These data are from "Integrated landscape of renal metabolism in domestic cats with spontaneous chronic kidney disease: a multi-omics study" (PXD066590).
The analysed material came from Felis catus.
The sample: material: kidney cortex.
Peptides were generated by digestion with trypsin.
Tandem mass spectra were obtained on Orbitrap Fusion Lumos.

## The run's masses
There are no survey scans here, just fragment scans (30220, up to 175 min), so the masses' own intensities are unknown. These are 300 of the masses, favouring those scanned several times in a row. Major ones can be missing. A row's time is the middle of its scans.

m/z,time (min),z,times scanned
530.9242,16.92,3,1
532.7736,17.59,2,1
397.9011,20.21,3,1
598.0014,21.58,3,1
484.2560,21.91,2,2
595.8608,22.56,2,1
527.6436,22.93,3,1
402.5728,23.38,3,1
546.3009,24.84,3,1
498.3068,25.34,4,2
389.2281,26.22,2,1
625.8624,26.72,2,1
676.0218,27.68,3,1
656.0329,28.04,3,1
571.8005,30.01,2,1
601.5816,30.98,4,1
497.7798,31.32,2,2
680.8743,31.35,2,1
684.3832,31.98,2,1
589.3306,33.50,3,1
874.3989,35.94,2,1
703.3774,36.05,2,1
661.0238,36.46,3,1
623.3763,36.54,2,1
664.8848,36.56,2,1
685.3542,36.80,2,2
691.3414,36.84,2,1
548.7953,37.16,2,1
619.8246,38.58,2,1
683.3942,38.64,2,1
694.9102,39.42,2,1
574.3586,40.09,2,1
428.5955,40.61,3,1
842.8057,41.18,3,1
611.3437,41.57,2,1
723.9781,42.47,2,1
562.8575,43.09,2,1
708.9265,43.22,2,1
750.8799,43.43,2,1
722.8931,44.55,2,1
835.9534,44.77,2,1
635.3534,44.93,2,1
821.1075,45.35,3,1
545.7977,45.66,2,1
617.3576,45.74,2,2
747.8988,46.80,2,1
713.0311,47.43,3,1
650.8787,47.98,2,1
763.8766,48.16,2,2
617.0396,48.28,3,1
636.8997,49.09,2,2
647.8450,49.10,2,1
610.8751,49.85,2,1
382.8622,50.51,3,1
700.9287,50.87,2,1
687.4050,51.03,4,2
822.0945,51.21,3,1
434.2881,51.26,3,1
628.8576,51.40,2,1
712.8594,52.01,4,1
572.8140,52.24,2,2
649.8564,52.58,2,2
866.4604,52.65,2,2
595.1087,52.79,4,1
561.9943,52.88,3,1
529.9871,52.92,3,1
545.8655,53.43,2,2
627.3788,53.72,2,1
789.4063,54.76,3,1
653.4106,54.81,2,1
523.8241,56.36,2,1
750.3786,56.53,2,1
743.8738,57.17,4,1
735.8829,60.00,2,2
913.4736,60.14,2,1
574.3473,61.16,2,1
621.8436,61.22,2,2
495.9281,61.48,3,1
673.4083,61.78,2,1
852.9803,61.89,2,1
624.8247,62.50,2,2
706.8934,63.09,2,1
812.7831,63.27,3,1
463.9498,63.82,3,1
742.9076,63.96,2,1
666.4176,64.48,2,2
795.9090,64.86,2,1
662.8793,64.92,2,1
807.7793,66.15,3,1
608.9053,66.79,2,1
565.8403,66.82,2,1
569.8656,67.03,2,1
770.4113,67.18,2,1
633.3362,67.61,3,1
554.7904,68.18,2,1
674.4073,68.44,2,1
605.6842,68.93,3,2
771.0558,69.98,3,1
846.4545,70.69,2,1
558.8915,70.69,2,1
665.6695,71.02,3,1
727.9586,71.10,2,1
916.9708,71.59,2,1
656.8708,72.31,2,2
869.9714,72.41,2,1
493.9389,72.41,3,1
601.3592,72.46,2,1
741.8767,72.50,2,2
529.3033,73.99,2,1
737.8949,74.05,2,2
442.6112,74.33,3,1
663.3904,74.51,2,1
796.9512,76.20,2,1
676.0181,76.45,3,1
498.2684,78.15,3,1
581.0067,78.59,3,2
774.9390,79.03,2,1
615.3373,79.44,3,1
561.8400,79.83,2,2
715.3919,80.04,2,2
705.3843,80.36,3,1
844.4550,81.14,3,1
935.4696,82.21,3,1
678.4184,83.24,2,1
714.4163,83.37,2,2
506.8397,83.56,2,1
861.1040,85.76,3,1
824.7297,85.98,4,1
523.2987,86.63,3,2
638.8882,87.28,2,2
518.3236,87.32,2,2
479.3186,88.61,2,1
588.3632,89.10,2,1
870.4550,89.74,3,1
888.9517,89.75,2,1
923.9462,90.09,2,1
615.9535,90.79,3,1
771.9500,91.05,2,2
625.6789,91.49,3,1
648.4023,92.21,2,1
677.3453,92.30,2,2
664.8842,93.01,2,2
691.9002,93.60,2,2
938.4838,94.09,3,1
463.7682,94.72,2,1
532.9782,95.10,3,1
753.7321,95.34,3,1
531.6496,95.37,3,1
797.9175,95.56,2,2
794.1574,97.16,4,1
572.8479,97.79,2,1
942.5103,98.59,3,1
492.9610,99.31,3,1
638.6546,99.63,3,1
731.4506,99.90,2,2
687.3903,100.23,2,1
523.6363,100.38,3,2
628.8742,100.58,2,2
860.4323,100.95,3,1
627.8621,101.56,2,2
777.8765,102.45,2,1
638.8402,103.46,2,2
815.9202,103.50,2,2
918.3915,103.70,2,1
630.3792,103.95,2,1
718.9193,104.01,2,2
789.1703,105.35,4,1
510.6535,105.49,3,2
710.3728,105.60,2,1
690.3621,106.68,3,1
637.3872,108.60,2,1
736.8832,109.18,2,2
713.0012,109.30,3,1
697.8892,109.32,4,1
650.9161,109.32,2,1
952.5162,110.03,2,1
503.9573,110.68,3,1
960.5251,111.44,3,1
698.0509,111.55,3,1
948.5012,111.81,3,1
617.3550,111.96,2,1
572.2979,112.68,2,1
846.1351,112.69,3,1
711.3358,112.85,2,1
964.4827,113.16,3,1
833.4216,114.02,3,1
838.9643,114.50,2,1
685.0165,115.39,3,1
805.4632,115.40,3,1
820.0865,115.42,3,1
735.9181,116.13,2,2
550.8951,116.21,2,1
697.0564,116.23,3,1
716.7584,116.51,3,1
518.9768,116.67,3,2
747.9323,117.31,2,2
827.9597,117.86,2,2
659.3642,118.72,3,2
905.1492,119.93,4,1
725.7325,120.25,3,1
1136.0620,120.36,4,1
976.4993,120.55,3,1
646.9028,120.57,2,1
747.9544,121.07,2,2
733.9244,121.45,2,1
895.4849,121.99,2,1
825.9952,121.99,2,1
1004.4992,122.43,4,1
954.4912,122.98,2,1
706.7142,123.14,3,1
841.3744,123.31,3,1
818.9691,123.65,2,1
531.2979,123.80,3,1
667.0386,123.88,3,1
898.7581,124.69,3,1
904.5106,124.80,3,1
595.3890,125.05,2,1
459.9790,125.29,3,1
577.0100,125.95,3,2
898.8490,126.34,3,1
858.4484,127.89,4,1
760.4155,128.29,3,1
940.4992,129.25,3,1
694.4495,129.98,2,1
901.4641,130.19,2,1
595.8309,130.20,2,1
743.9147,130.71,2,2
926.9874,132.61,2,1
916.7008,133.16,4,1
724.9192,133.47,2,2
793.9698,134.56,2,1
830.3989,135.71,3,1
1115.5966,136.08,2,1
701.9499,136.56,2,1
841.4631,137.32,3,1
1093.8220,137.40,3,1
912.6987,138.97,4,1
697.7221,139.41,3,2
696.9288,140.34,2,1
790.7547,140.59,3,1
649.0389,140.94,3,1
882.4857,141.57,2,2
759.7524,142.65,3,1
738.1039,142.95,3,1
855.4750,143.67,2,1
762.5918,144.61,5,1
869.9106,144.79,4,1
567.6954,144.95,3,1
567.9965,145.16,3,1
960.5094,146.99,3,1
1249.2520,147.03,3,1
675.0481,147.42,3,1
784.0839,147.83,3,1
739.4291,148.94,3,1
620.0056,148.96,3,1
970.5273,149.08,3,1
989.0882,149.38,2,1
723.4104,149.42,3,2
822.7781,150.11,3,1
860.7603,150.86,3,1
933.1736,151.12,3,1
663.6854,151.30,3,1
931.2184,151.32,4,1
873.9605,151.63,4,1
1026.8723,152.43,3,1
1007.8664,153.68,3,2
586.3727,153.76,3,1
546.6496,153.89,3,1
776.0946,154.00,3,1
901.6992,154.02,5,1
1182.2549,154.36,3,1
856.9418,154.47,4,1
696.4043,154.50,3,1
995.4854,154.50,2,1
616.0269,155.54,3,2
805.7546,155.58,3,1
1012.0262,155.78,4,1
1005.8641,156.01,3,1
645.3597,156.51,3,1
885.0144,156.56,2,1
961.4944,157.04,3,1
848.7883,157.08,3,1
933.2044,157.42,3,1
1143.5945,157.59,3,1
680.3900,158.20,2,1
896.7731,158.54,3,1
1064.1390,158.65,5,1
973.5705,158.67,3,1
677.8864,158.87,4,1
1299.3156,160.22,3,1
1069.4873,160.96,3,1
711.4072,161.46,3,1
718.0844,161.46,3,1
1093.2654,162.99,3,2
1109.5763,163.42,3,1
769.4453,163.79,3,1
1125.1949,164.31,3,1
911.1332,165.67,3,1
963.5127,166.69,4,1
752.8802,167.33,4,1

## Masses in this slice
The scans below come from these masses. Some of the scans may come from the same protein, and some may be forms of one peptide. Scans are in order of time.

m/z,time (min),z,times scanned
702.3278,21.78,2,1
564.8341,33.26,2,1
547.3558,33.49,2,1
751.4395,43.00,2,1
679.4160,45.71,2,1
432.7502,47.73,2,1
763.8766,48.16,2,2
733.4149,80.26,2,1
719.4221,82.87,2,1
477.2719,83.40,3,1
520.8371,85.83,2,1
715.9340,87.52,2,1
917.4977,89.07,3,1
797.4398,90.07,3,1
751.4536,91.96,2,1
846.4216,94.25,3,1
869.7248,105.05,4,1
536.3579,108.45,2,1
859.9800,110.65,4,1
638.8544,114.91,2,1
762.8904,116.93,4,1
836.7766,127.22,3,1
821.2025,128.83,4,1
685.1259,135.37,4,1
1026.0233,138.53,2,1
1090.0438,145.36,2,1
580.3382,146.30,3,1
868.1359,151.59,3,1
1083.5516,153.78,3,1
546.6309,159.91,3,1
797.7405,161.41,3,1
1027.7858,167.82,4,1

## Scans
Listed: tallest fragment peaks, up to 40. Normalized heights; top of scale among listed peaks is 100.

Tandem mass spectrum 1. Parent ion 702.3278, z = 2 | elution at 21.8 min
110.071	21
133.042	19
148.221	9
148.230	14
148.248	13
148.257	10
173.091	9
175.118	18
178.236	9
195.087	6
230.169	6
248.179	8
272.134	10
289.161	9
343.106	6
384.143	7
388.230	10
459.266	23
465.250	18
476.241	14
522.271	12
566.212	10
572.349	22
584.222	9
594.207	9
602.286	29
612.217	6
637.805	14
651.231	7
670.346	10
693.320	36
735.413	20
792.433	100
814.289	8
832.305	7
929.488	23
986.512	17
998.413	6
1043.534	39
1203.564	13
Leading candidate: EAC[+57.0215]GGHGYLAVNR (very high)
Source protein: Acyl-coenzyme A oxidase (ACOX3, A0ABI7Z2U2)
Identified fragments: 110.071 = imm H, 133.042 = imm C(cam), 173.091 = a2, 175.118 = y1, 195.087 = GH internal, 272.134 = y2-NH3, 289.161 = y2, 343.106 = b3-H2O, 388.230 = y3, 459.266 = y4, 465.250 = y8++, 522.271 = y10++, 572.349 = y5, 584.222 = a6, 594.207 = b6-H2O, 602.286 = y11++, 612.217 = b6, 637.805 = y12++, 651.231 = b7-H2O, 693.320 = prec-H2O++, 735.413 = y6, 792.433 = y7, 814.289 = b8-H2O, 832.305 = b8, 929.488 = y8, 986.512 = y9, 998.413 = b10-H2O, 1043.534 = y10, 1203.564 = y11

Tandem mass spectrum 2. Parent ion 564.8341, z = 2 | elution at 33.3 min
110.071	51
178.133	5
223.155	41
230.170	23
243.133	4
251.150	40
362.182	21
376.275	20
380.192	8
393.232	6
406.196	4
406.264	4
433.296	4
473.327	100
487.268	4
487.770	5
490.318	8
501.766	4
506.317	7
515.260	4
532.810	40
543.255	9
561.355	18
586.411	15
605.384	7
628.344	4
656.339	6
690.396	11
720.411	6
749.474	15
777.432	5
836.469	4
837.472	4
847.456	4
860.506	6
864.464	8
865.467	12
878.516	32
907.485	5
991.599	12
Leading candidate: HLEYLPK[+229.1629] (very high)
Source protein: Acyl-coenzyme A oxidase (ACOX3, A0ABI7Z2U2)
Identified fragments: 110.071 = imm H, 223.155 = a2, 230.170 = whole tag, 243.133 = LE internal, 251.150 = b2, 362.182 = b3-H2O, 376.275 = y1, 380.192 = b3, 406.196 = LEY internal, 473.327 = y2, 515.260 = a4, 543.255 = b4, 586.411 = y3, 628.344 = a5, 656.339 = b5, 749.474 = y4, 860.506 = y5-H2O, 878.516 = y5, 991.599 = y6

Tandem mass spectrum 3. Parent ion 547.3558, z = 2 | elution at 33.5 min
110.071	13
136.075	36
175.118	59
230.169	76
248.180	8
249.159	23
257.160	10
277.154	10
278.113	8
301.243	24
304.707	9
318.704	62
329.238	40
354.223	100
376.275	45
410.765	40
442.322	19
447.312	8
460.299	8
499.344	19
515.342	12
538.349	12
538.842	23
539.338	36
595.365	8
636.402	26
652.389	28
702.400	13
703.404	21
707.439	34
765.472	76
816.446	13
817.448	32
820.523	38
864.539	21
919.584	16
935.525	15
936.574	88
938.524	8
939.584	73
Leading candidate: [+229.1629]-VLGHALVR (very high)
Source protein: Acyl-coenzyme A oxidase (ACOX3, A0ABI7Z2U2)
Identified fragments: 110.071 = imm H, 175.118 = y1, 230.169 = whole tag, 257.160 = y2-NH3, 301.243 = a1, 318.704 = b4++, 329.238 = b1, 354.223 = b5++, 410.765 = b6++, 442.322 = b2, 460.299 = b7++, 499.344 = b3, 538.349 = prec-H2O++, 538.842 = prec-NH3++, 595.365 = y5, 636.402 = b4, 652.389 = y6, 707.439 = b5, 765.472 = y7, 820.523 = b6, 919.584 = b7

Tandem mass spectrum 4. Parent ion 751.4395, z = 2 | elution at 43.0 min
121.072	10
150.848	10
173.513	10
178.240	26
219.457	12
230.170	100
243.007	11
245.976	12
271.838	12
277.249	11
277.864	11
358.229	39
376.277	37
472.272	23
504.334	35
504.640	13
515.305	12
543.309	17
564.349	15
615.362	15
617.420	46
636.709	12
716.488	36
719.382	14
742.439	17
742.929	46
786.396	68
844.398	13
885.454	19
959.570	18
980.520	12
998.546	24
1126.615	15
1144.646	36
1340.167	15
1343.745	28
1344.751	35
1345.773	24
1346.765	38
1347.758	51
Leading candidate: [+229.1629]-QNAQDVLQK[+229.1629] (very high)
Source protein: Laminin subunit beta 1 (LAMB1, A0ABI7X5Y1)
Identified fragments: 230.170 = whole tag, 358.229 = b1, 376.277 = y1, 472.272 = b2, 504.334 = y2, 543.309 = b3, 617.420 = y3, 716.488 = y4, 742.439 = prec-H2O++, 742.929 = prec-NH3++, 786.396 = b5, 959.570 = y6, 998.546 = b7, 1126.615 = b8, 1144.646 = y8

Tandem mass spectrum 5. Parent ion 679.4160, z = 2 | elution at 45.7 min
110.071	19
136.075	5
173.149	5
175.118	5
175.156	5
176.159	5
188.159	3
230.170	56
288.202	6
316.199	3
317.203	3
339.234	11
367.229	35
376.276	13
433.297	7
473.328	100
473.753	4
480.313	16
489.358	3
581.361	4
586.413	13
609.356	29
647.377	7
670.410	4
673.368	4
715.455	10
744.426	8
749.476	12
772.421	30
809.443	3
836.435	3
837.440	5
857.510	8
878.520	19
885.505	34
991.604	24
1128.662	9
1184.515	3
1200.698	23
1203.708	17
Relative to scan 2, this peptide measures about 229.16 Da heavier. Shared peaks include that scan's y1, y2, y3, y4, y5 and y6. Moved by the same mass: that scan's b2 to 480.313, b3 to 609.356, b4 to 772.421, b5 to 885.505.
Leading candidate: [+229.1629]-HLEYLPK[+229.1629] (very high)
Source protein: Acyl-coenzyme A oxidase (ACOX3, A0ABI7Z2U2)
Identified fragments: 110.071 = imm H, 136.075 = imm Y, 230.170 = whole tag, 339.234 = a1, 367.229 = b1, 376.276 = y1, 473.328 = y2, 480.313 = b2, 581.361 = a3, 586.413 = y3, 609.356 = b3, 670.410 = prec-H2O++, 744.426 = a4, 749.476 = y4, 772.421 = b4, 857.510 = a5, 878.520 = y5, 885.505 = b5, 991.604 = y6

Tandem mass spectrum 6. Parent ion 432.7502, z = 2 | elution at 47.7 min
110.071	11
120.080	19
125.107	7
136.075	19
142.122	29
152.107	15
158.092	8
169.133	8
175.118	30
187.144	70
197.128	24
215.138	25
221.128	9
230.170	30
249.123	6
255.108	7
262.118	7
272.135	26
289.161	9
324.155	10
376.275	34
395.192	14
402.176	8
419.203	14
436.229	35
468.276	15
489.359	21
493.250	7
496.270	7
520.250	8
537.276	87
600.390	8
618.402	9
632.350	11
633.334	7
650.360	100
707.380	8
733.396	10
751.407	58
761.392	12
Leading candidate: no reliable match

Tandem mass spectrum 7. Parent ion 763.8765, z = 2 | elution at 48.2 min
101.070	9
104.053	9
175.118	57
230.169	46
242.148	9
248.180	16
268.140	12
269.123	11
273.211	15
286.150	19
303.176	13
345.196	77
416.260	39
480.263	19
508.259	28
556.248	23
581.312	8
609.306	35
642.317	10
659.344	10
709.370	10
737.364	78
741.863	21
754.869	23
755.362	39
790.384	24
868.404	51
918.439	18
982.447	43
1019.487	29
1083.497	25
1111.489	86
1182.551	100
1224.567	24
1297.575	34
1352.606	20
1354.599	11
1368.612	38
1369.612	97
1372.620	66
Leading candidate: [+229.1629]-DYTQMNELQR (very high)
Source protein: Glutathione peroxidase (GPX1, A0ABI7ZUJ8)
Identified fragments: 101.070 = imm Q, 104.053 = imm M, 175.118 = y1, 230.169 = whole tag, 242.148 = LQ internal, 286.150 = y2-NH3, 303.176 = y2, 345.196 = b1, 416.260 = y3, 480.263 = a2, 508.259 = b2, 581.312 = a3, 609.306 = b3, 642.317 = y5-NH3, 659.344 = y5, 709.370 = a4, 737.364 = b4, 754.869 = prec-H2O++, 755.362 = prec-NH3++, 790.384 = y6, 868.404 = b5, 918.439 = y7, 982.447 = b6, 1019.487 = y8, 1083.497 = a7, 1111.489 = b7, 1182.551 = y9, 1224.567 = b8

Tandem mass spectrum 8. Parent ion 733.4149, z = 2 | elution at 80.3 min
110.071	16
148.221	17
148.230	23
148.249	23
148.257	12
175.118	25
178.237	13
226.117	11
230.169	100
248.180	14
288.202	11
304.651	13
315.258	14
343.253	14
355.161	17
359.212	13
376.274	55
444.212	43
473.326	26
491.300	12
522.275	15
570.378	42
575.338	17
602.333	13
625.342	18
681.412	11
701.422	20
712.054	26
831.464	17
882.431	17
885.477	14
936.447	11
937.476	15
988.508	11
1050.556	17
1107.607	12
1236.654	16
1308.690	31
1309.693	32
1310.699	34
Leading candidate: [+229.1629]-EYISGSAILQR (high)
Source protein: Nicotinamide-nucleotide adenylyltransferase (NMNAT3, A0ABI7XRB7)
Identified fragments: 175.118 = y1, 230.169 = whole tag, 359.212 = b1, 522.275 = b2, 831.464 = y8, 937.476 = b7, 1050.556 = b8, 1107.607 = y10

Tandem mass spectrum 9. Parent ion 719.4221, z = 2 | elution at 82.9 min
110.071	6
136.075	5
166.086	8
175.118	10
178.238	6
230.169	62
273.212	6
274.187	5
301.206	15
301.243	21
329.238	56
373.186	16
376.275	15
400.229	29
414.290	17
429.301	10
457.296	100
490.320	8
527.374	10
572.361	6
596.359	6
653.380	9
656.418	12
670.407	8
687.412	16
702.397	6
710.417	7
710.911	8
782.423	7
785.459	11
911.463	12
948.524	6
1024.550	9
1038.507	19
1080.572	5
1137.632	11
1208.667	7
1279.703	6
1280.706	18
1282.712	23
Leading candidate: [+229.1629]-ALLEEYNK[+229.1629] (very high)
Source protein: Dynactin subunit 3 (DCTN3, A0ABI7XGW3)
Identified fragments: 136.075 = imm Y, 230.169 = whole tag, 273.212 = a1, 301.206 = b1, 376.275 = y1, 414.290 = b2, 490.320 = y2, 527.374 = b3, 653.380 = y3, 656.418 = b4, 710.417 = prec-H2O++, 710.911 = prec-NH3++, 782.423 = y4, 785.459 = b5, 911.463 = y5, 948.524 = b6, 1024.550 = y6, 1137.632 = y7

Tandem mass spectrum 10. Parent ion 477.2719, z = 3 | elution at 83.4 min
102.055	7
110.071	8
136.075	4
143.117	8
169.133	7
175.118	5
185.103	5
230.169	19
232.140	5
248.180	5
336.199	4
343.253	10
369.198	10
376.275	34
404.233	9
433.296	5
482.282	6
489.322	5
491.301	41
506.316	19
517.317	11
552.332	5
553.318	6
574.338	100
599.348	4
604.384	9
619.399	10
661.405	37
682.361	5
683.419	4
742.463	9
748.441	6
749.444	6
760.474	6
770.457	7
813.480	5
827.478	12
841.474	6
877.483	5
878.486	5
Leading candidate: [+229.1629]-LYIEEALHGR (very high)
Source protein: glucuronosyltransferase (UGT3A2, A0ABI7Y1P7)
Identified fragments: 102.055 = imm E, 110.071 = imm H, 136.075 = imm Y, 175.118 = y1, 185.103 = y3++, 230.169 = whole tag, 232.140 = y2, 343.253 = b1, 369.198 = y3, 482.282 = y4, 506.316 = b2, 553.318 = y5, 619.399 = b3, 682.361 = y6, 748.441 = b4, 877.483 = b5, 878.486 = b5 13C

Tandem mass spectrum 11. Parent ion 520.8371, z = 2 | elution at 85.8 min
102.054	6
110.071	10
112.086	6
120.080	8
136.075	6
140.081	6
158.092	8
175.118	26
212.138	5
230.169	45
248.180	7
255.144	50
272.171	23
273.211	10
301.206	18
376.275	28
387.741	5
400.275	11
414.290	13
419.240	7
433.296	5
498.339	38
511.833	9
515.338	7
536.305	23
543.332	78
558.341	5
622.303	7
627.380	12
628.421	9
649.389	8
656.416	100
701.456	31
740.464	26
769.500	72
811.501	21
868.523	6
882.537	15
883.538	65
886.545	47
Leading candidate: [+229.1629]-ALEIIPR (very high)
Source protein: T-complex protein 1 subunit eta (CCT7, A0ABI7X8I1)
Identified fragments: 102.054 = imm E, 112.086 = imm R-NH3, 158.092 = y1-NH3, 175.118 = y1, 230.169 = whole tag, 255.144 = y2-NH3, 272.171 = y2, 273.211 = a1, 301.206 = b1, 414.290 = b2, 498.339 = y4, 511.833 = prec-H2O++, 515.338 = a3, 543.332 = b3, 627.380 = y5, 628.421 = a4, 656.416 = b4, 740.464 = y6, 769.500 = b5

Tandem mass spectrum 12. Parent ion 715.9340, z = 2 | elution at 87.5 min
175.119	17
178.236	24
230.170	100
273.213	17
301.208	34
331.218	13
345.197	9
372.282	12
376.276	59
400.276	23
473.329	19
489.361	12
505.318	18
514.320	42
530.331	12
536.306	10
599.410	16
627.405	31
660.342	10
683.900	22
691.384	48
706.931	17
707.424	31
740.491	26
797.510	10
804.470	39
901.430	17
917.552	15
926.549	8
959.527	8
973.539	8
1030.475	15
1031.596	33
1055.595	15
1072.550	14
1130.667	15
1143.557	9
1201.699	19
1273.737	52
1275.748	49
Leading candidate: [+229.1629]-AVNLLGEEK[+229.1629] (very high)
Source protein: Receptor expression-enhancing protein (REEP5, A0ABI7Z3W8)
Identified fragments: 230.170 = whole tag, 273.213 = a1, 301.208 = b1, 372.282 = a2, 376.276 = y1, 400.276 = b2, 505.318 = y2, 514.320 = b3, 599.410 = a4, 627.405 = b4, 691.384 = y4, 706.931 = prec-H2O++, 707.424 = prec-NH3++, 740.491 = b5, 797.510 = b6, 804.470 = y5, 917.552 = y6, 926.549 = b7, 1031.596 = y7, 1055.595 = b8, 1130.667 = y8

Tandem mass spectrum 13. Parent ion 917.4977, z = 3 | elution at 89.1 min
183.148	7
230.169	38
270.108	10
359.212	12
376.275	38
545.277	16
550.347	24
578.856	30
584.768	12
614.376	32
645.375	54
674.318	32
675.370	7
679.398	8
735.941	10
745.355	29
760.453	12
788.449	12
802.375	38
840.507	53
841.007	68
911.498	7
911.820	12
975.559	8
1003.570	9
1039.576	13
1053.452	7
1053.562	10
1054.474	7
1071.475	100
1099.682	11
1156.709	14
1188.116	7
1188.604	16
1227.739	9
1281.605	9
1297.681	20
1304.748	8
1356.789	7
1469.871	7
Leading candidate: [+229.1629]-EGEEAGPGDPLLEAGPK[+229.1629]PGDK[+229.1629] (very high)
Source protein: Hsp90 co-chaperone Cdc37 (CDC37, A0ABI8AJE7)
Identified fragments: 230.169 = whole tag, 270.108 = PGD internal, 359.212 = b1, 376.275 = y1, 545.277 = b3, 550.347 = y6++, 578.856 = y7++, 614.376 = y8++, 645.375 = y4, 674.318 = b4, 745.355 = b5, 802.375 = b6, 840.507 = y12++, 841.007 = y12++ 13C, 911.498 = prec-H2O+++, 911.820 = prec-NH3+++, 1003.570 = y16++, 1053.562 = b17++, 1071.475 = b9, 1099.682 = y6, 1156.709 = y7, 1188.116 = b20++, 1227.739 = y8, 1281.605 = b11, 1356.789 = y9, 1469.871 = y10

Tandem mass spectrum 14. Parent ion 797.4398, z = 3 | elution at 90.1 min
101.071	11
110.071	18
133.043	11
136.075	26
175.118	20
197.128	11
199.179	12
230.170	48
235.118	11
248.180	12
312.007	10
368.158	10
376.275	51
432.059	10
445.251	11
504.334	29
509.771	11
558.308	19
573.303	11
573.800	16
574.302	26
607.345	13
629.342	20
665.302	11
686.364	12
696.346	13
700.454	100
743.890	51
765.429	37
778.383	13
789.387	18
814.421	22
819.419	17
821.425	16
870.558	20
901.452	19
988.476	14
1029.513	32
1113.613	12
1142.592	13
Leading candidate: [+229.1629]-EAQAGQSQISYQGLPVQK[+229.1629] (very high)
Source protein: Latent transforming growth factor beta binding protein 1 (LTBP1, A0ABI7WTN2)
Identified fragments: 101.071 = imm Q, 136.075 = imm Y, 197.128 = PV internal, 230.170 = whole tag, 376.275 = y1, 504.334 = y2, 558.308 = b3, 629.342 = b4, 686.364 = b5, 700.454 = y4, 814.421 = b6, 870.558 = y6, 901.452 = b7, 1029.513 = b8, 1142.592 = b9

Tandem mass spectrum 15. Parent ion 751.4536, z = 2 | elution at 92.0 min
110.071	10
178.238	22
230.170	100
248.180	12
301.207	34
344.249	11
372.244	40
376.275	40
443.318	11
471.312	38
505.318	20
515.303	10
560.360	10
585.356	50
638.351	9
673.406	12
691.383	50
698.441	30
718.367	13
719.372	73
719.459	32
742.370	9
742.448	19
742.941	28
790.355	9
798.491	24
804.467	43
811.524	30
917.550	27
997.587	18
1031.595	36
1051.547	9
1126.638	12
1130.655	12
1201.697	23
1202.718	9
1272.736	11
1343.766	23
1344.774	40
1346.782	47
Against scan 12, the neutral mass is about 71.04 Da heavier. Shared peaks include scan 12's b1, y1, y2, y4, y5, y6, y7 and y8. Shifted by that mass: scan 12's b2 to 471.312 (b3 here), b3 to 585.356 (b4 here), b4 to 698.441 (b5 here), b5 to 811.524 (b6 here), b7 to 997.587 (b8 here).
Leading candidate: [+229.1629]-AAVNLLGEEK[+229.1629] (very high)
Source protein: Receptor expression-enhancing protein (REEP5, A0ABI7Z3W8)
Identified fragments: 230.170 = whole tag, 301.207 = b1, 344.249 = a2, 372.244 = b2, 376.275 = y1, 443.318 = a3, 471.312 = b3, 505.318 = y2, 585.356 = b4, 691.383 = y4, 698.441 = b5, 742.448 = prec-H2O++, 742.941 = prec-NH3++, 804.467 = y5, 811.524 = b6, 917.550 = y6, 997.587 = b8, 1031.595 = y7, 1126.638 = b9, 1130.655 = y8, 1201.697 = y9

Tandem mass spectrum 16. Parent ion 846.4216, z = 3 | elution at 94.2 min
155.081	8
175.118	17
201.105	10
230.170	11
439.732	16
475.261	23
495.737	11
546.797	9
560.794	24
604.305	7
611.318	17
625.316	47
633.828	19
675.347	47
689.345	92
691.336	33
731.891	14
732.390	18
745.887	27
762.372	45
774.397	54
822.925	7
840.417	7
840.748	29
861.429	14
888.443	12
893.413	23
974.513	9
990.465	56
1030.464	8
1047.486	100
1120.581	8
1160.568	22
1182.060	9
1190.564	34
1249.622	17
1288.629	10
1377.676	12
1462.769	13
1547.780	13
Leading candidate: [+229.1629]-AYREELEEQLGPMASETQAR (very high)
Source protein: Apolipoprotein E (NOP53, A0ABI7Y791)
Identified fragments: 155.081 = GP internal, 175.118 = y1, 230.170 = whole tag, 439.732 = b5++, 475.261 = y4, 495.737 = y9++, 560.794 = b7++, 604.305 = y5, 625.316 = b8++, 689.345 = b9++, 691.336 = y6, 732.390 = b4-NH3, 745.887 = b10++, 762.372 = y7, 774.397 = b11++, 822.925 = b12++, 840.417 = prec-H2O+++, 840.748 = prec-NH3+++, 861.429 = b5-NH3, 888.443 = b13++, 893.413 = y8, 974.513 = b6-NH3, 990.465 = y9, 1030.464 = y10-NH3, 1047.486 = y10, 1120.581 = b7, 1160.568 = y11, 1182.060 = b19++, 1249.622 = b8, 1288.629 = y12, 1377.676 = b9, 1547.780 = b11

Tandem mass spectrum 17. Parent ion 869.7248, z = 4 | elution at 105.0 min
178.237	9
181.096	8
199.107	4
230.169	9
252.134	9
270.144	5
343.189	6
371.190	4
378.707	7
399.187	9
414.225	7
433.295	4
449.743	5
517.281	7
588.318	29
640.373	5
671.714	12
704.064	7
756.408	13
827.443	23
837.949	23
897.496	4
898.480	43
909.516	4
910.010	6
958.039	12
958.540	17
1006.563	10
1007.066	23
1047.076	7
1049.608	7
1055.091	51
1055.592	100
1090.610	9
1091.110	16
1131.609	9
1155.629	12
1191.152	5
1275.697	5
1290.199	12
Leading candidate: [+229.1629]-ESAAPAAAPTAEAPPPSVVTRPEPQALPSPAIR (high)
Source protein: RNA helicase (DDX17, A0ABI7YED6)
Identified fragments: 230.169 = whole tag, 252.134 = APT-H2O internal, 270.144 = APT internal, 399.187 = PTAE internal, 517.281 = b3, 588.318 = b4, 640.373 = y6, 756.408 = b6, 827.443 = b7, 898.480 = b8, 909.516 = y17++, 910.010 = y17++ 13C, 958.039 = y18++, 958.540 = y18++ 13C, 1006.563 = y19++, 1007.066 = y19++ 13C, 1049.608 = y10, 1055.091 = y20++, 1055.592 = y20++ 13C, 1090.610 = y21++, 1091.110 = y21++ 13C, 1275.697 = y12

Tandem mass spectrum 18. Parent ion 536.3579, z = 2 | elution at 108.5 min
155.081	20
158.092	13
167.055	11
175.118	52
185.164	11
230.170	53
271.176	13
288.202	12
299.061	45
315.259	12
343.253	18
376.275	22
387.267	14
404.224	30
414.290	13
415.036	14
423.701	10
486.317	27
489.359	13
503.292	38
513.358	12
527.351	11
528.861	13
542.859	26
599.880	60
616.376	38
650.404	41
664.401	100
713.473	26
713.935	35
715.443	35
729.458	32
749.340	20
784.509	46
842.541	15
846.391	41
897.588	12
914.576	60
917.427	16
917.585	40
Leading candidate: [+229.1629]-LAVSIALR (very high)
Source protein: Acyl-coenzyme A oxidase (ACOX3, A0ABI7Z2U2)
Identified fragments: 158.092 = y1-NH3, 175.118 = y1, 230.170 = whole tag, 271.176 = y2-NH3, 288.202 = y2, 315.259 = a1, 343.253 = b1, 414.290 = b2, 513.358 = b3, 527.351 = prec-H2O++, 713.473 = b5, 729.458 = y7, 784.509 = b6, 897.588 = b7

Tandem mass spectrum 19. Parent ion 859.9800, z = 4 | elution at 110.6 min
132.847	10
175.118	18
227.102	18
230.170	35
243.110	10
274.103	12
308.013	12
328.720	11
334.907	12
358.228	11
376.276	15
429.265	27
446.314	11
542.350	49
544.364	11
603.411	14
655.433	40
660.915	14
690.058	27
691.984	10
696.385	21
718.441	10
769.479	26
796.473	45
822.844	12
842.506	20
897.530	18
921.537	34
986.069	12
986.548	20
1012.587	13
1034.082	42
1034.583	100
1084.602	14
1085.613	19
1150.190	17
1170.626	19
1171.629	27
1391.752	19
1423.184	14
Leading candidate: [+229.1629]-QALLNQTGDVTPEGTYVTPFK[+229.1629]DAK[+229.1629]R (very high)
Source protein: Acyl-coenzyme A oxidase (ACOX3, A0ABI7Z2U2)
Identified fragments: 175.118 = y1, 230.170 = whole tag, 274.103 = TGD internal, 358.228 = b1, 429.265 = b2, 542.350 = b3, 603.411 = y3, 655.433 = b4, 718.441 = y4, 769.479 = b5, 897.530 = b6, 1034.082 = y14++, 1034.583 = y14++ 13C, 1084.602 = y15++, 1170.626 = b9, 1171.629 = b9 13C, 1391.752 = y21++

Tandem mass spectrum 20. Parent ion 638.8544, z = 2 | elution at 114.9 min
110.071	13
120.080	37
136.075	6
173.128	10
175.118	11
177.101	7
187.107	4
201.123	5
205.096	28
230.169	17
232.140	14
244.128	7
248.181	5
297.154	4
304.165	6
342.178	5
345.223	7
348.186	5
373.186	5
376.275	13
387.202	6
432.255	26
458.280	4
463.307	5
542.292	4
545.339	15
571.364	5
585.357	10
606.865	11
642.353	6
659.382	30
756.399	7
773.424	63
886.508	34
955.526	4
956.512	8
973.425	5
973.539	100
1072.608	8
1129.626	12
Leading candidate: FGVSLNNLSIGR (very high)
Source protein: Acyl-coenzyme A oxidase (ACOX3, A0ABI7Z2U2)
Identified fragments: 120.080 = imm F, 173.128 = SL-CO internal, 175.118 = y1, 177.101 = a2, 187.107 = VS internal, 201.123 = SL internal, 205.096 = b2, 232.140 = y2, 244.128 = GVS internal, 304.165 = b3, 342.178 = LNN internal, 345.223 = y3, 373.186 = b4-H2O, 432.255 = y4, 545.339 = y5, 642.353 = y6-NH3, 659.382 = y6, 756.399 = y7-NH3, 773.424 = y7, 886.508 = y8, 955.526 = y9-H2O, 956.512 = y9-NH3, 973.539 = y9, 1072.608 = y10, 1129.626 = y11

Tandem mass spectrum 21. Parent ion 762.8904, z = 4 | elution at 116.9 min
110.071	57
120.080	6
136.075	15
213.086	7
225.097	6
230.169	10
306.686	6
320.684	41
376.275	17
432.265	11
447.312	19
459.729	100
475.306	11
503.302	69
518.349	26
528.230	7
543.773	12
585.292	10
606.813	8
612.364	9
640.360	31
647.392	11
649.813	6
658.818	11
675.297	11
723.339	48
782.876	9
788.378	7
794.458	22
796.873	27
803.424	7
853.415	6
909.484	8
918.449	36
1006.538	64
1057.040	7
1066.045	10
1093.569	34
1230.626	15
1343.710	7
Leading candidate: [+229.1629]-TTAHYDPATEEFILHSPDFEAAK[+229.1629] (very high)
Source protein: Acyl-coenzyme A oxidase (ACOX3, A0ABI7Z2U2)
Identified fragments: 110.071 = imm H, 120.080 = imm F, 136.075 = imm Y, 213.086 = DP internal, 225.097 = HS internal, 230.169 = whole tag, 320.684 = b4++, 376.275 = y1, 432.265 = b2, 447.312 = y2, 459.729 = b6++, 475.306 = a3, 503.302 = b3, 518.349 = y3, 528.230 = PATEE internal, 543.773 = b8++, 585.292 = b9-H2O++, 606.813 = y9-H2O++, 612.364 = a4, 640.360 = b4, 647.392 = y4, 649.813 = b10-H2O++, 658.818 = b10++, 675.297 = PATEEF internal, 723.339 = b11++, 794.458 = y5, 796.873 = b12++, 803.424 = b5, 853.415 = b13++, 909.484 = y6, 918.449 = b6, 1006.538 = y7, 1057.040 = y17-H2O++, 1066.045 = y17++, 1093.569 = y8, 1230.626 = y9, 1343.710 = y10

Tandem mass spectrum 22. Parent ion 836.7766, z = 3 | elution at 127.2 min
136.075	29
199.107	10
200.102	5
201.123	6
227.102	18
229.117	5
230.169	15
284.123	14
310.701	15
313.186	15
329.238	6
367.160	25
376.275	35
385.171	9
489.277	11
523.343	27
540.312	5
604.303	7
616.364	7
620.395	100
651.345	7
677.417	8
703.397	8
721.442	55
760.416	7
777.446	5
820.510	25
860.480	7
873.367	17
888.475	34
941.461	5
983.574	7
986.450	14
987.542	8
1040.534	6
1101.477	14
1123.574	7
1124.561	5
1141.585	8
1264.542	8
Leading candidate: QALLNQTGDVTPEGTYVTPFK[+229.1629] (very high)
Source protein: Acyl-coenzyme A oxidase (ACOX3, A0ABI7Z2U2)
Identified fragments: 136.075 = imm Y, 199.107 = TP internal, 200.102 = b2, 201.123 = VT internal, 227.102 = PE internal, 230.169 = whole tag, 284.123 = PEG internal, 310.701 = y3++, 313.186 = b3, 376.275 = y1, 385.171 = TPEG internal, 523.343 = y2, 540.312 = b5, 620.395 = y3, 651.345 = b6-NH3, 721.442 = y4, 820.510 = y5, 941.461 = b9, 983.574 = y6, 1040.534 = b10, 1123.574 = b11-H2O, 1124.561 = b11-NH3, 1141.585 = b11

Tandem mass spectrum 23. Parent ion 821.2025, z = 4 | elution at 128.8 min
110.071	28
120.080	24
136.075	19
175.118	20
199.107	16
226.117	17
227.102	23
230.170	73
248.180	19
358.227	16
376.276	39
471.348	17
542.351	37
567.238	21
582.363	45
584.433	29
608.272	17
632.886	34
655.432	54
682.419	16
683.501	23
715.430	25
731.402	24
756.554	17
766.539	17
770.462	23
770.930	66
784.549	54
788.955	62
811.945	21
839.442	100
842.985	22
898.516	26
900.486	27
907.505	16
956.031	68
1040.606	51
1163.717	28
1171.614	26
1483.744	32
Compared with scan 19, the neutral mass is about 155.11 Da lighter. Recurring here: that scan's b1, b3 and b4.
Leading candidate: [+229.1629]-QALLN[+0.9840]QTGDVTPEGTYVTPFK[+229.1629]DAK[+229.1629] (very high)
Source protein: Acyl-coenzyme A oxidase (ACOX3, A0ABI7Z2U2)
Identified fragments: 120.080 = imm F, 136.075 = imm Y, 230.170 = whole tag, 358.227 = b1, 376.276 = y1, 542.351 = b3, 582.363 = y6++, 632.886 = y7++, 655.432 = b4, 682.419 = y8++, 770.462 = b5, 842.985 = y11++, 898.516 = b6, 907.505 = y12++, 956.031 = y13++, 1163.717 = y6, 1171.614 = b9

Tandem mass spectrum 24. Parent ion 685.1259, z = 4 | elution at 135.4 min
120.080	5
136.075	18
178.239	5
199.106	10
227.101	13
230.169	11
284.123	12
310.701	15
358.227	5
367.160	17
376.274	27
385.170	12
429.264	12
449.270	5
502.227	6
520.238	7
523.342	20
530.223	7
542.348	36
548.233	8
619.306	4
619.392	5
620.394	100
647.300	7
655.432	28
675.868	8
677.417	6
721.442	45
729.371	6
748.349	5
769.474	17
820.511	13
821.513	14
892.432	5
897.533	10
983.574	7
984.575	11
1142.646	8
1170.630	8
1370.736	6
Relative to scan 22, this peptide measures about 229.17 Da heavier. Shared peaks include that scan's y1, y2, y3, y3++, y4, y5 and y6. Moved by the same mass: that scan's b2 to 429.264, b3 to 542.348, b5 to 769.474, b9 to 1170.630, b11 to 1370.736.
Leading candidate: [+229.1629]-QALLNQTGDVTPEGTYVTPFK[+229.1629] (very high)
Source protein: Acyl-coenzyme A oxidase (ACOX3, A0ABI7Z2U2)
Identified fragments: 120.080 = imm F, 136.075 = imm Y, 199.106 = TP internal, 227.101 = PE internal, 230.169 = whole tag, 284.123 = PEG internal, 310.701 = y3++, 358.227 = b1, 376.274 = y1, 385.170 = TPEG internal, 429.264 = b2, 523.342 = y2, 542.348 = b3, 548.233 = PEGTY internal, 620.394 = y3, 647.300 = PEGTYV internal, 655.432 = b4, 721.442 = y4, 769.474 = b5, 820.511 = y5, 897.533 = b6, 983.574 = y6, 1170.630 = b9, 1370.736 = b11

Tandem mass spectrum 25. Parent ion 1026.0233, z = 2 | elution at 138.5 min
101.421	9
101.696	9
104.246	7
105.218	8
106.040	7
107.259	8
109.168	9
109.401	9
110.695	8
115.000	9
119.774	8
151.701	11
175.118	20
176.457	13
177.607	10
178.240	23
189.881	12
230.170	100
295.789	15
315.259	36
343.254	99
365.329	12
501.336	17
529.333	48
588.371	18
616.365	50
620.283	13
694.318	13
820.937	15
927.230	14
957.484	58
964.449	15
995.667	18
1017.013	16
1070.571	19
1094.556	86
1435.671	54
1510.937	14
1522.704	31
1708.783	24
Leading candidate: [+229.1629]-LWSPEDITSVGNAYNR (high)
Source protein: Beta-hexosaminidase subunit beta (HEXB, P49614)
Identified fragments: 175.118 = y1, 230.170 = whole tag, 315.259 = a1, 343.254 = b1, 501.336 = a2, 529.333 = b2, 588.371 = a3, 616.365 = b3, 620.283 = y5-NH3, 694.318 = y6, 957.484 = b6, 964.449 = y9-NH3, 1017.013 = prec-H2O++, 1070.571 = b7, 1094.556 = y10, 1435.671 = y13, 1522.704 = y14, 1708.783 = y15

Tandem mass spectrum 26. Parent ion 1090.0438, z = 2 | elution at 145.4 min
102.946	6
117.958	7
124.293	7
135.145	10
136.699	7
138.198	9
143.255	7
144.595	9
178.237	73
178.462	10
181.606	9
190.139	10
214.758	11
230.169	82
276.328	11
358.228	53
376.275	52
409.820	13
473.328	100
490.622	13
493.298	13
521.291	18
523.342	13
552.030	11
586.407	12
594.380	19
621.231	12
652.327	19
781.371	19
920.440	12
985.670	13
Leading candidate: [+229.1629]-QYMEGFNDELEAFK[+229.1629] (very high)
Source protein: Hsp90 co-chaperone Cdc37 (CDC37, A0ABI8AJE7)
Identified fragments: 230.169 = whole tag, 358.228 = b1, 376.275 = y1, 493.298 = a2, 521.291 = b2, 523.342 = y2, 594.380 = y3, 652.327 = b3, 781.371 = b4

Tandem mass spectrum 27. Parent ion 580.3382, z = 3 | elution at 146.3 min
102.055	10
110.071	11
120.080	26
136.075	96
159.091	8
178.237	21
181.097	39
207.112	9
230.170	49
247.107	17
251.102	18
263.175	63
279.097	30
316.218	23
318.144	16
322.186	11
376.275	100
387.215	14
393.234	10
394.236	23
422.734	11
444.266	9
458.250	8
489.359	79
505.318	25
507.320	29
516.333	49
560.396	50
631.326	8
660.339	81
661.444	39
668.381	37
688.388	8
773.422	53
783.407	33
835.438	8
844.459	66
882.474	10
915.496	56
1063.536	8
Leading candidate: [+229.1629]-DLSDLAAYTALK[+229.1629] (very high)
Source protein: Laminin subunit alpha 5 (LAMA5, A0ABI7WF80)
Identified fragments: 136.075 = imm Y, 230.170 = whole tag, 376.275 = y1, 489.359 = y2, 560.396 = y3, 660.339 = b4, 661.444 = y4, 773.422 = b5, 844.459 = b6, 915.496 = b7

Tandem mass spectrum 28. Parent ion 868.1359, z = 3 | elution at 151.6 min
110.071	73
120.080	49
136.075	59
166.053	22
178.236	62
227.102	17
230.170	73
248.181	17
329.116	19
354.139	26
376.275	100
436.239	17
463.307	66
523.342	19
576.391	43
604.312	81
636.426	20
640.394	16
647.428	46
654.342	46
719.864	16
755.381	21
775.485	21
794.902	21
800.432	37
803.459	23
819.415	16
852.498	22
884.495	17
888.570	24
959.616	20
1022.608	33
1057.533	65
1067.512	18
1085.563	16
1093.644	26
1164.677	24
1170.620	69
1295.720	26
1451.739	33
Leading candidate: [+229.1629]-ASTDPVAADLHMAAGLTDIFK[+229.1629] (very high)
Source protein: Coiled-coil domain containing 127 (CCDC127, A0ABI7VQK9)
Identified fragments: 110.071 = imm H, 120.080 = imm F, 230.170 = whole tag, 376.275 = y1, 523.342 = y2, 604.312 = b4, 636.426 = y3, 654.342 = b11++, 719.864 = b12++, 755.381 = b13++, 800.432 = b6, 819.415 = b15++, 852.498 = y5, 1022.608 = y7, 1057.533 = b9, 1093.644 = y8, 1164.677 = y9, 1170.620 = b10, 1295.720 = y10

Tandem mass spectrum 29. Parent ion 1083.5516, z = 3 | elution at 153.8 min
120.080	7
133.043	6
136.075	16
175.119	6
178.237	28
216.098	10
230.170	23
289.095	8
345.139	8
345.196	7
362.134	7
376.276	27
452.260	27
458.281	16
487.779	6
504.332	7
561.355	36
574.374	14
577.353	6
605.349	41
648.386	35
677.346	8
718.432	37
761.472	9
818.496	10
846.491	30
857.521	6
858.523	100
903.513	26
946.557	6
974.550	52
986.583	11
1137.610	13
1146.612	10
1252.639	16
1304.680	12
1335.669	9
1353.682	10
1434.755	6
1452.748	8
Leading candidate: [+229.1629]-DLFIQGAYDTVSQEFGTC[+57.0215]QPLSGQK[+229.1629] as its M+1 isotope (very high)
Source protein: Dipeptidyl peptidase 7 (DPP7, A0ABI7YSY0)
Identified fragments: 120.080 = imm F, 133.043 = imm C(cam), 136.075 = imm Y, 216.098 = SQ internal, 230.170 = whole tag, 289.095 = C[+57.0215]Q internal, 345.139 = SQE internal, 345.196 = b1, 376.276 = y1, 458.281 = b2, 504.332 = y2, 561.355 = y3, 577.353 = a3, 605.349 = b3, 648.386 = y4, 718.432 = b4, 761.472 = y5, 818.496 = a5, 846.491 = b5, 858.523 = y6, 903.513 = b6, 946.557 = a7, 974.550 = b7, 986.583 = y7, 1137.610 = b8, 1146.612 = y8, 1252.639 = b9, 1304.680 = y10, 1335.669 = b10-H2O, 1353.682 = b10, 1434.755 = b11-H2O, 1452.748 = b11

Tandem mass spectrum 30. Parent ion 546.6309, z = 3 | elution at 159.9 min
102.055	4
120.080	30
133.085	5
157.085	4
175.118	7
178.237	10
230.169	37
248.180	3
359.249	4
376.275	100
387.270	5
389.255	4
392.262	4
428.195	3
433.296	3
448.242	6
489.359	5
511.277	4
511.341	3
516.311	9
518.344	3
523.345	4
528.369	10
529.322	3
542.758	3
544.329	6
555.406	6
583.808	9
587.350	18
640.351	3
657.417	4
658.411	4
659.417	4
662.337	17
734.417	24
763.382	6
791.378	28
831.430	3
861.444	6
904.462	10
Leading candidate: [+229.1629]-SMVDELFAEIVR (very high)
Source protein: RAP2C, member of RAS oncogene family (A0ABI7W4J8)
Identified fragments: 102.055 = imm E, 120.080 = imm F, 175.118 = y1, 230.169 = whole tag, 387.270 = y3, 448.242 = b2, 516.311 = y4, 587.350 = y5, 662.337 = b4, 734.417 = y6, 763.382 = a5, 791.378 = b5, 904.462 = b6

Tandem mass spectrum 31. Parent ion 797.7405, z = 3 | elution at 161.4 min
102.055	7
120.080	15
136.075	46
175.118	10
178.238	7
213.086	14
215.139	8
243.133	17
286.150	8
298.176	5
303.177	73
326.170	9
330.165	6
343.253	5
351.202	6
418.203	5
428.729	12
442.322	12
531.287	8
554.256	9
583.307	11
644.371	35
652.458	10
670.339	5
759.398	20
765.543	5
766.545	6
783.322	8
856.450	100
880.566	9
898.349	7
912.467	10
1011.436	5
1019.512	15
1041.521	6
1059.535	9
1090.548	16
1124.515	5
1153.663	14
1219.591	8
Leading candidate: LESPLGTVDFLEAYPDILDQR (very high)
Source protein: Acyl-coenzyme A oxidase (ACOX3, A0ABI7Z2U2)
Identified fragments: 102.055 = imm E, 120.080 = imm F, 136.075 = imm Y, 175.118 = y1, 213.086 = PD internal, 215.139 = a2, 243.133 = b2, 286.150 = y2-NH3, 298.176 = SPL internal, 303.177 = y2, 326.170 = PDI internal, 330.165 = b3, 418.203 = y3, 428.729 = y7++, 531.287 = y4, 583.307 = PLGTVD internal, 644.371 = y5, 759.398 = y6, 856.450 = y7, 912.467 = b9, 1019.512 = y8, 1041.521 = b10-H2O, 1059.535 = b10, 1090.548 = y9, 1219.591 = y10

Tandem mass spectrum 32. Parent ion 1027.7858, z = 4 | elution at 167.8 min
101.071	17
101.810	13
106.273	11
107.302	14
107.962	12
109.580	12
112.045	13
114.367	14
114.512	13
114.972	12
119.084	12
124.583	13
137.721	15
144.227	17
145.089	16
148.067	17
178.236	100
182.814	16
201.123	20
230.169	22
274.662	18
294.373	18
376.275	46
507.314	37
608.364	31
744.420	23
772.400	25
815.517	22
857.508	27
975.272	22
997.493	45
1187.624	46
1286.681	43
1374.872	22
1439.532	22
Leading candidate: [+229.1629]-WVQTLSDQVQEEVLNTQVTQELTVLMEETMK[+229.1629] (high)
Source protein: Apolipoprotein E (NOP53, A0ABI7Y791)
Identified fragments: 101.071 = imm Q, 230.169 = whole tag, 376.275 = y1, 507.314 = y2, 608.364 = y3, 744.420 = b4, 857.508 = b5, 997.493 = y6, 1187.624 = b8, 1286.681 = b9

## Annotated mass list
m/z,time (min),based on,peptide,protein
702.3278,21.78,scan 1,EAC[+57.0215]GGHGYLAVNR,ACOX3
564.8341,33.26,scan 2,HLEYLPK[+229.1629],ACOX3
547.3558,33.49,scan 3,[+229.1629]-VLGHALVR,ACOX3
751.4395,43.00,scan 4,[+229.1629]-QNAQDVLQK[+229.1629],LAMB1
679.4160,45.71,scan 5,[+229.1629]-HLEYLPK[+229.1629],ACOX3
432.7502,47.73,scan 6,unknown,-
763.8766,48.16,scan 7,[+229.1629]-DYTQMNELQR,GPX1
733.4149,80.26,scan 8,[+229.1629]-EYISGSAILQR,NMNAT3
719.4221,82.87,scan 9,[+229.1629]-ALLEEYNK[+229.1629],DCTN3
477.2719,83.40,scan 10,[+229.1629]-LYIEEALHGR,UGT3A2
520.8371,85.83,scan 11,[+229.1629]-ALEIIPR,CCT7
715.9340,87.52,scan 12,[+229.1629]-AVNLLGEEK[+229.1629],REEP5
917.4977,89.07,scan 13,[+229.1629]-EGEEAGPGDPLLEAGPK[+229.1629]PGDK[+229.1629],CDC37
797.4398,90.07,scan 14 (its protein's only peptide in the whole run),[+229.1629]-EAQAGQSQISYQGLPVQK[+229.1629],LTBP1 (rests on one peptide)
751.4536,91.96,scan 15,[+229.1629]-AAVNLLGEEK[+229.1629],REEP5
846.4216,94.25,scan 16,[+229.1629]-AYREELEEQLGPMASETQAR,NOP53
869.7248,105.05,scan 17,[+229.1629]-ESAAPAAAPTAEAPPPSVVTRPEPQALPSPAIR,DDX17
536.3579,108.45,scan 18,[+229.1629]-LAVSIALR,ACOX3
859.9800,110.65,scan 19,[+229.1629]-QALLNQTGDVTPEGTYVTPFK[+229.1629]DAK[+229.1629]R,ACOX3
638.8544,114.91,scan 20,FGVSLNNLSIGR,ACOX3
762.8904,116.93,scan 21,[+229.1629]-TTAHYDPATEEFILHSPDFEAAK[+229.1629],ACOX3
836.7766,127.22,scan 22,QALLNQTGDVTPEGTYVTPFK[+229.1629],ACOX3
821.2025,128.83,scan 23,[+229.1629]-QALLN[+0.9840]QTGDVTPEGTYVTPFK[+229.1629]DAK[+229.1629],ACOX3
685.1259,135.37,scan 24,[+229.1629]-QALLNQTGDVTPEGTYVTPFK[+229.1629],ACOX3
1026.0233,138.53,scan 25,[+229.1629]-LWSPEDITSVGNAYNR,HEXB
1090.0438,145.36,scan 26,[+229.1629]-QYMEGFNDELEAFK[+229.1629],CDC37
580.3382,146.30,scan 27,[+229.1629]-DLSDLAAYTALK[+229.1629],LAMA5
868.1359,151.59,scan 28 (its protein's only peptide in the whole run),[+229.1629]-ASTDPVAADLHMAAGLTDIFK[+229.1629],CCDC127 (rests on one peptide)
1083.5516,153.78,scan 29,[+229.1629]-DLFIQGAYDTVSQEFGTC[+57.0215]QPLSGQK[+229.1629] as its M+1 isotope,DPP7
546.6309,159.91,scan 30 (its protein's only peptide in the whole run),[+229.1629]-SMVDELFAEIVR,"RAP2C, member of RAS oncogene family (A0ABI7W4J8) (rests on one peptide)"
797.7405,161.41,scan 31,LESPLGTVDFLEAYPDILDQR,ACOX3
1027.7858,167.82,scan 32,[+229.1629]-WVQTLSDQVQEEVLNTQVTQELTVLMEETMK[+229.1629],NOP53

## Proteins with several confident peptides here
- Scans 1, 2, 3, 5, 18, 19, 20, 21, 22, 23, 24 and 31: 10 peptides of Acyl-coenzyme A oxidase (ACOX3, A0ABI7Z2U2). These scans cover residues 85-92, 140-146, 172-194, 271-295, 297-308, 321-328, 424-436 and 479-499 of its 700 residues.
- Scans 12 and 15: 2 peptides of Receptor expression-enhancing protein (REEP5, A0ABI7Z3W8). These scans cover residues 177-186 of its 189 residues.
- Scans 13 and 26: 2 peptides of Hsp90 co-chaperone Cdc37 (CDC37, A0ABI8AJE7). These scans cover residues 307-320 and 413-433 of its 438 residues.
- Scans 16 and 32: 2 peptides of Apolipoprotein E (NOP53, A0ABI7Y791). These scans cover residues 55-85 and 89-108 of its 293 residues.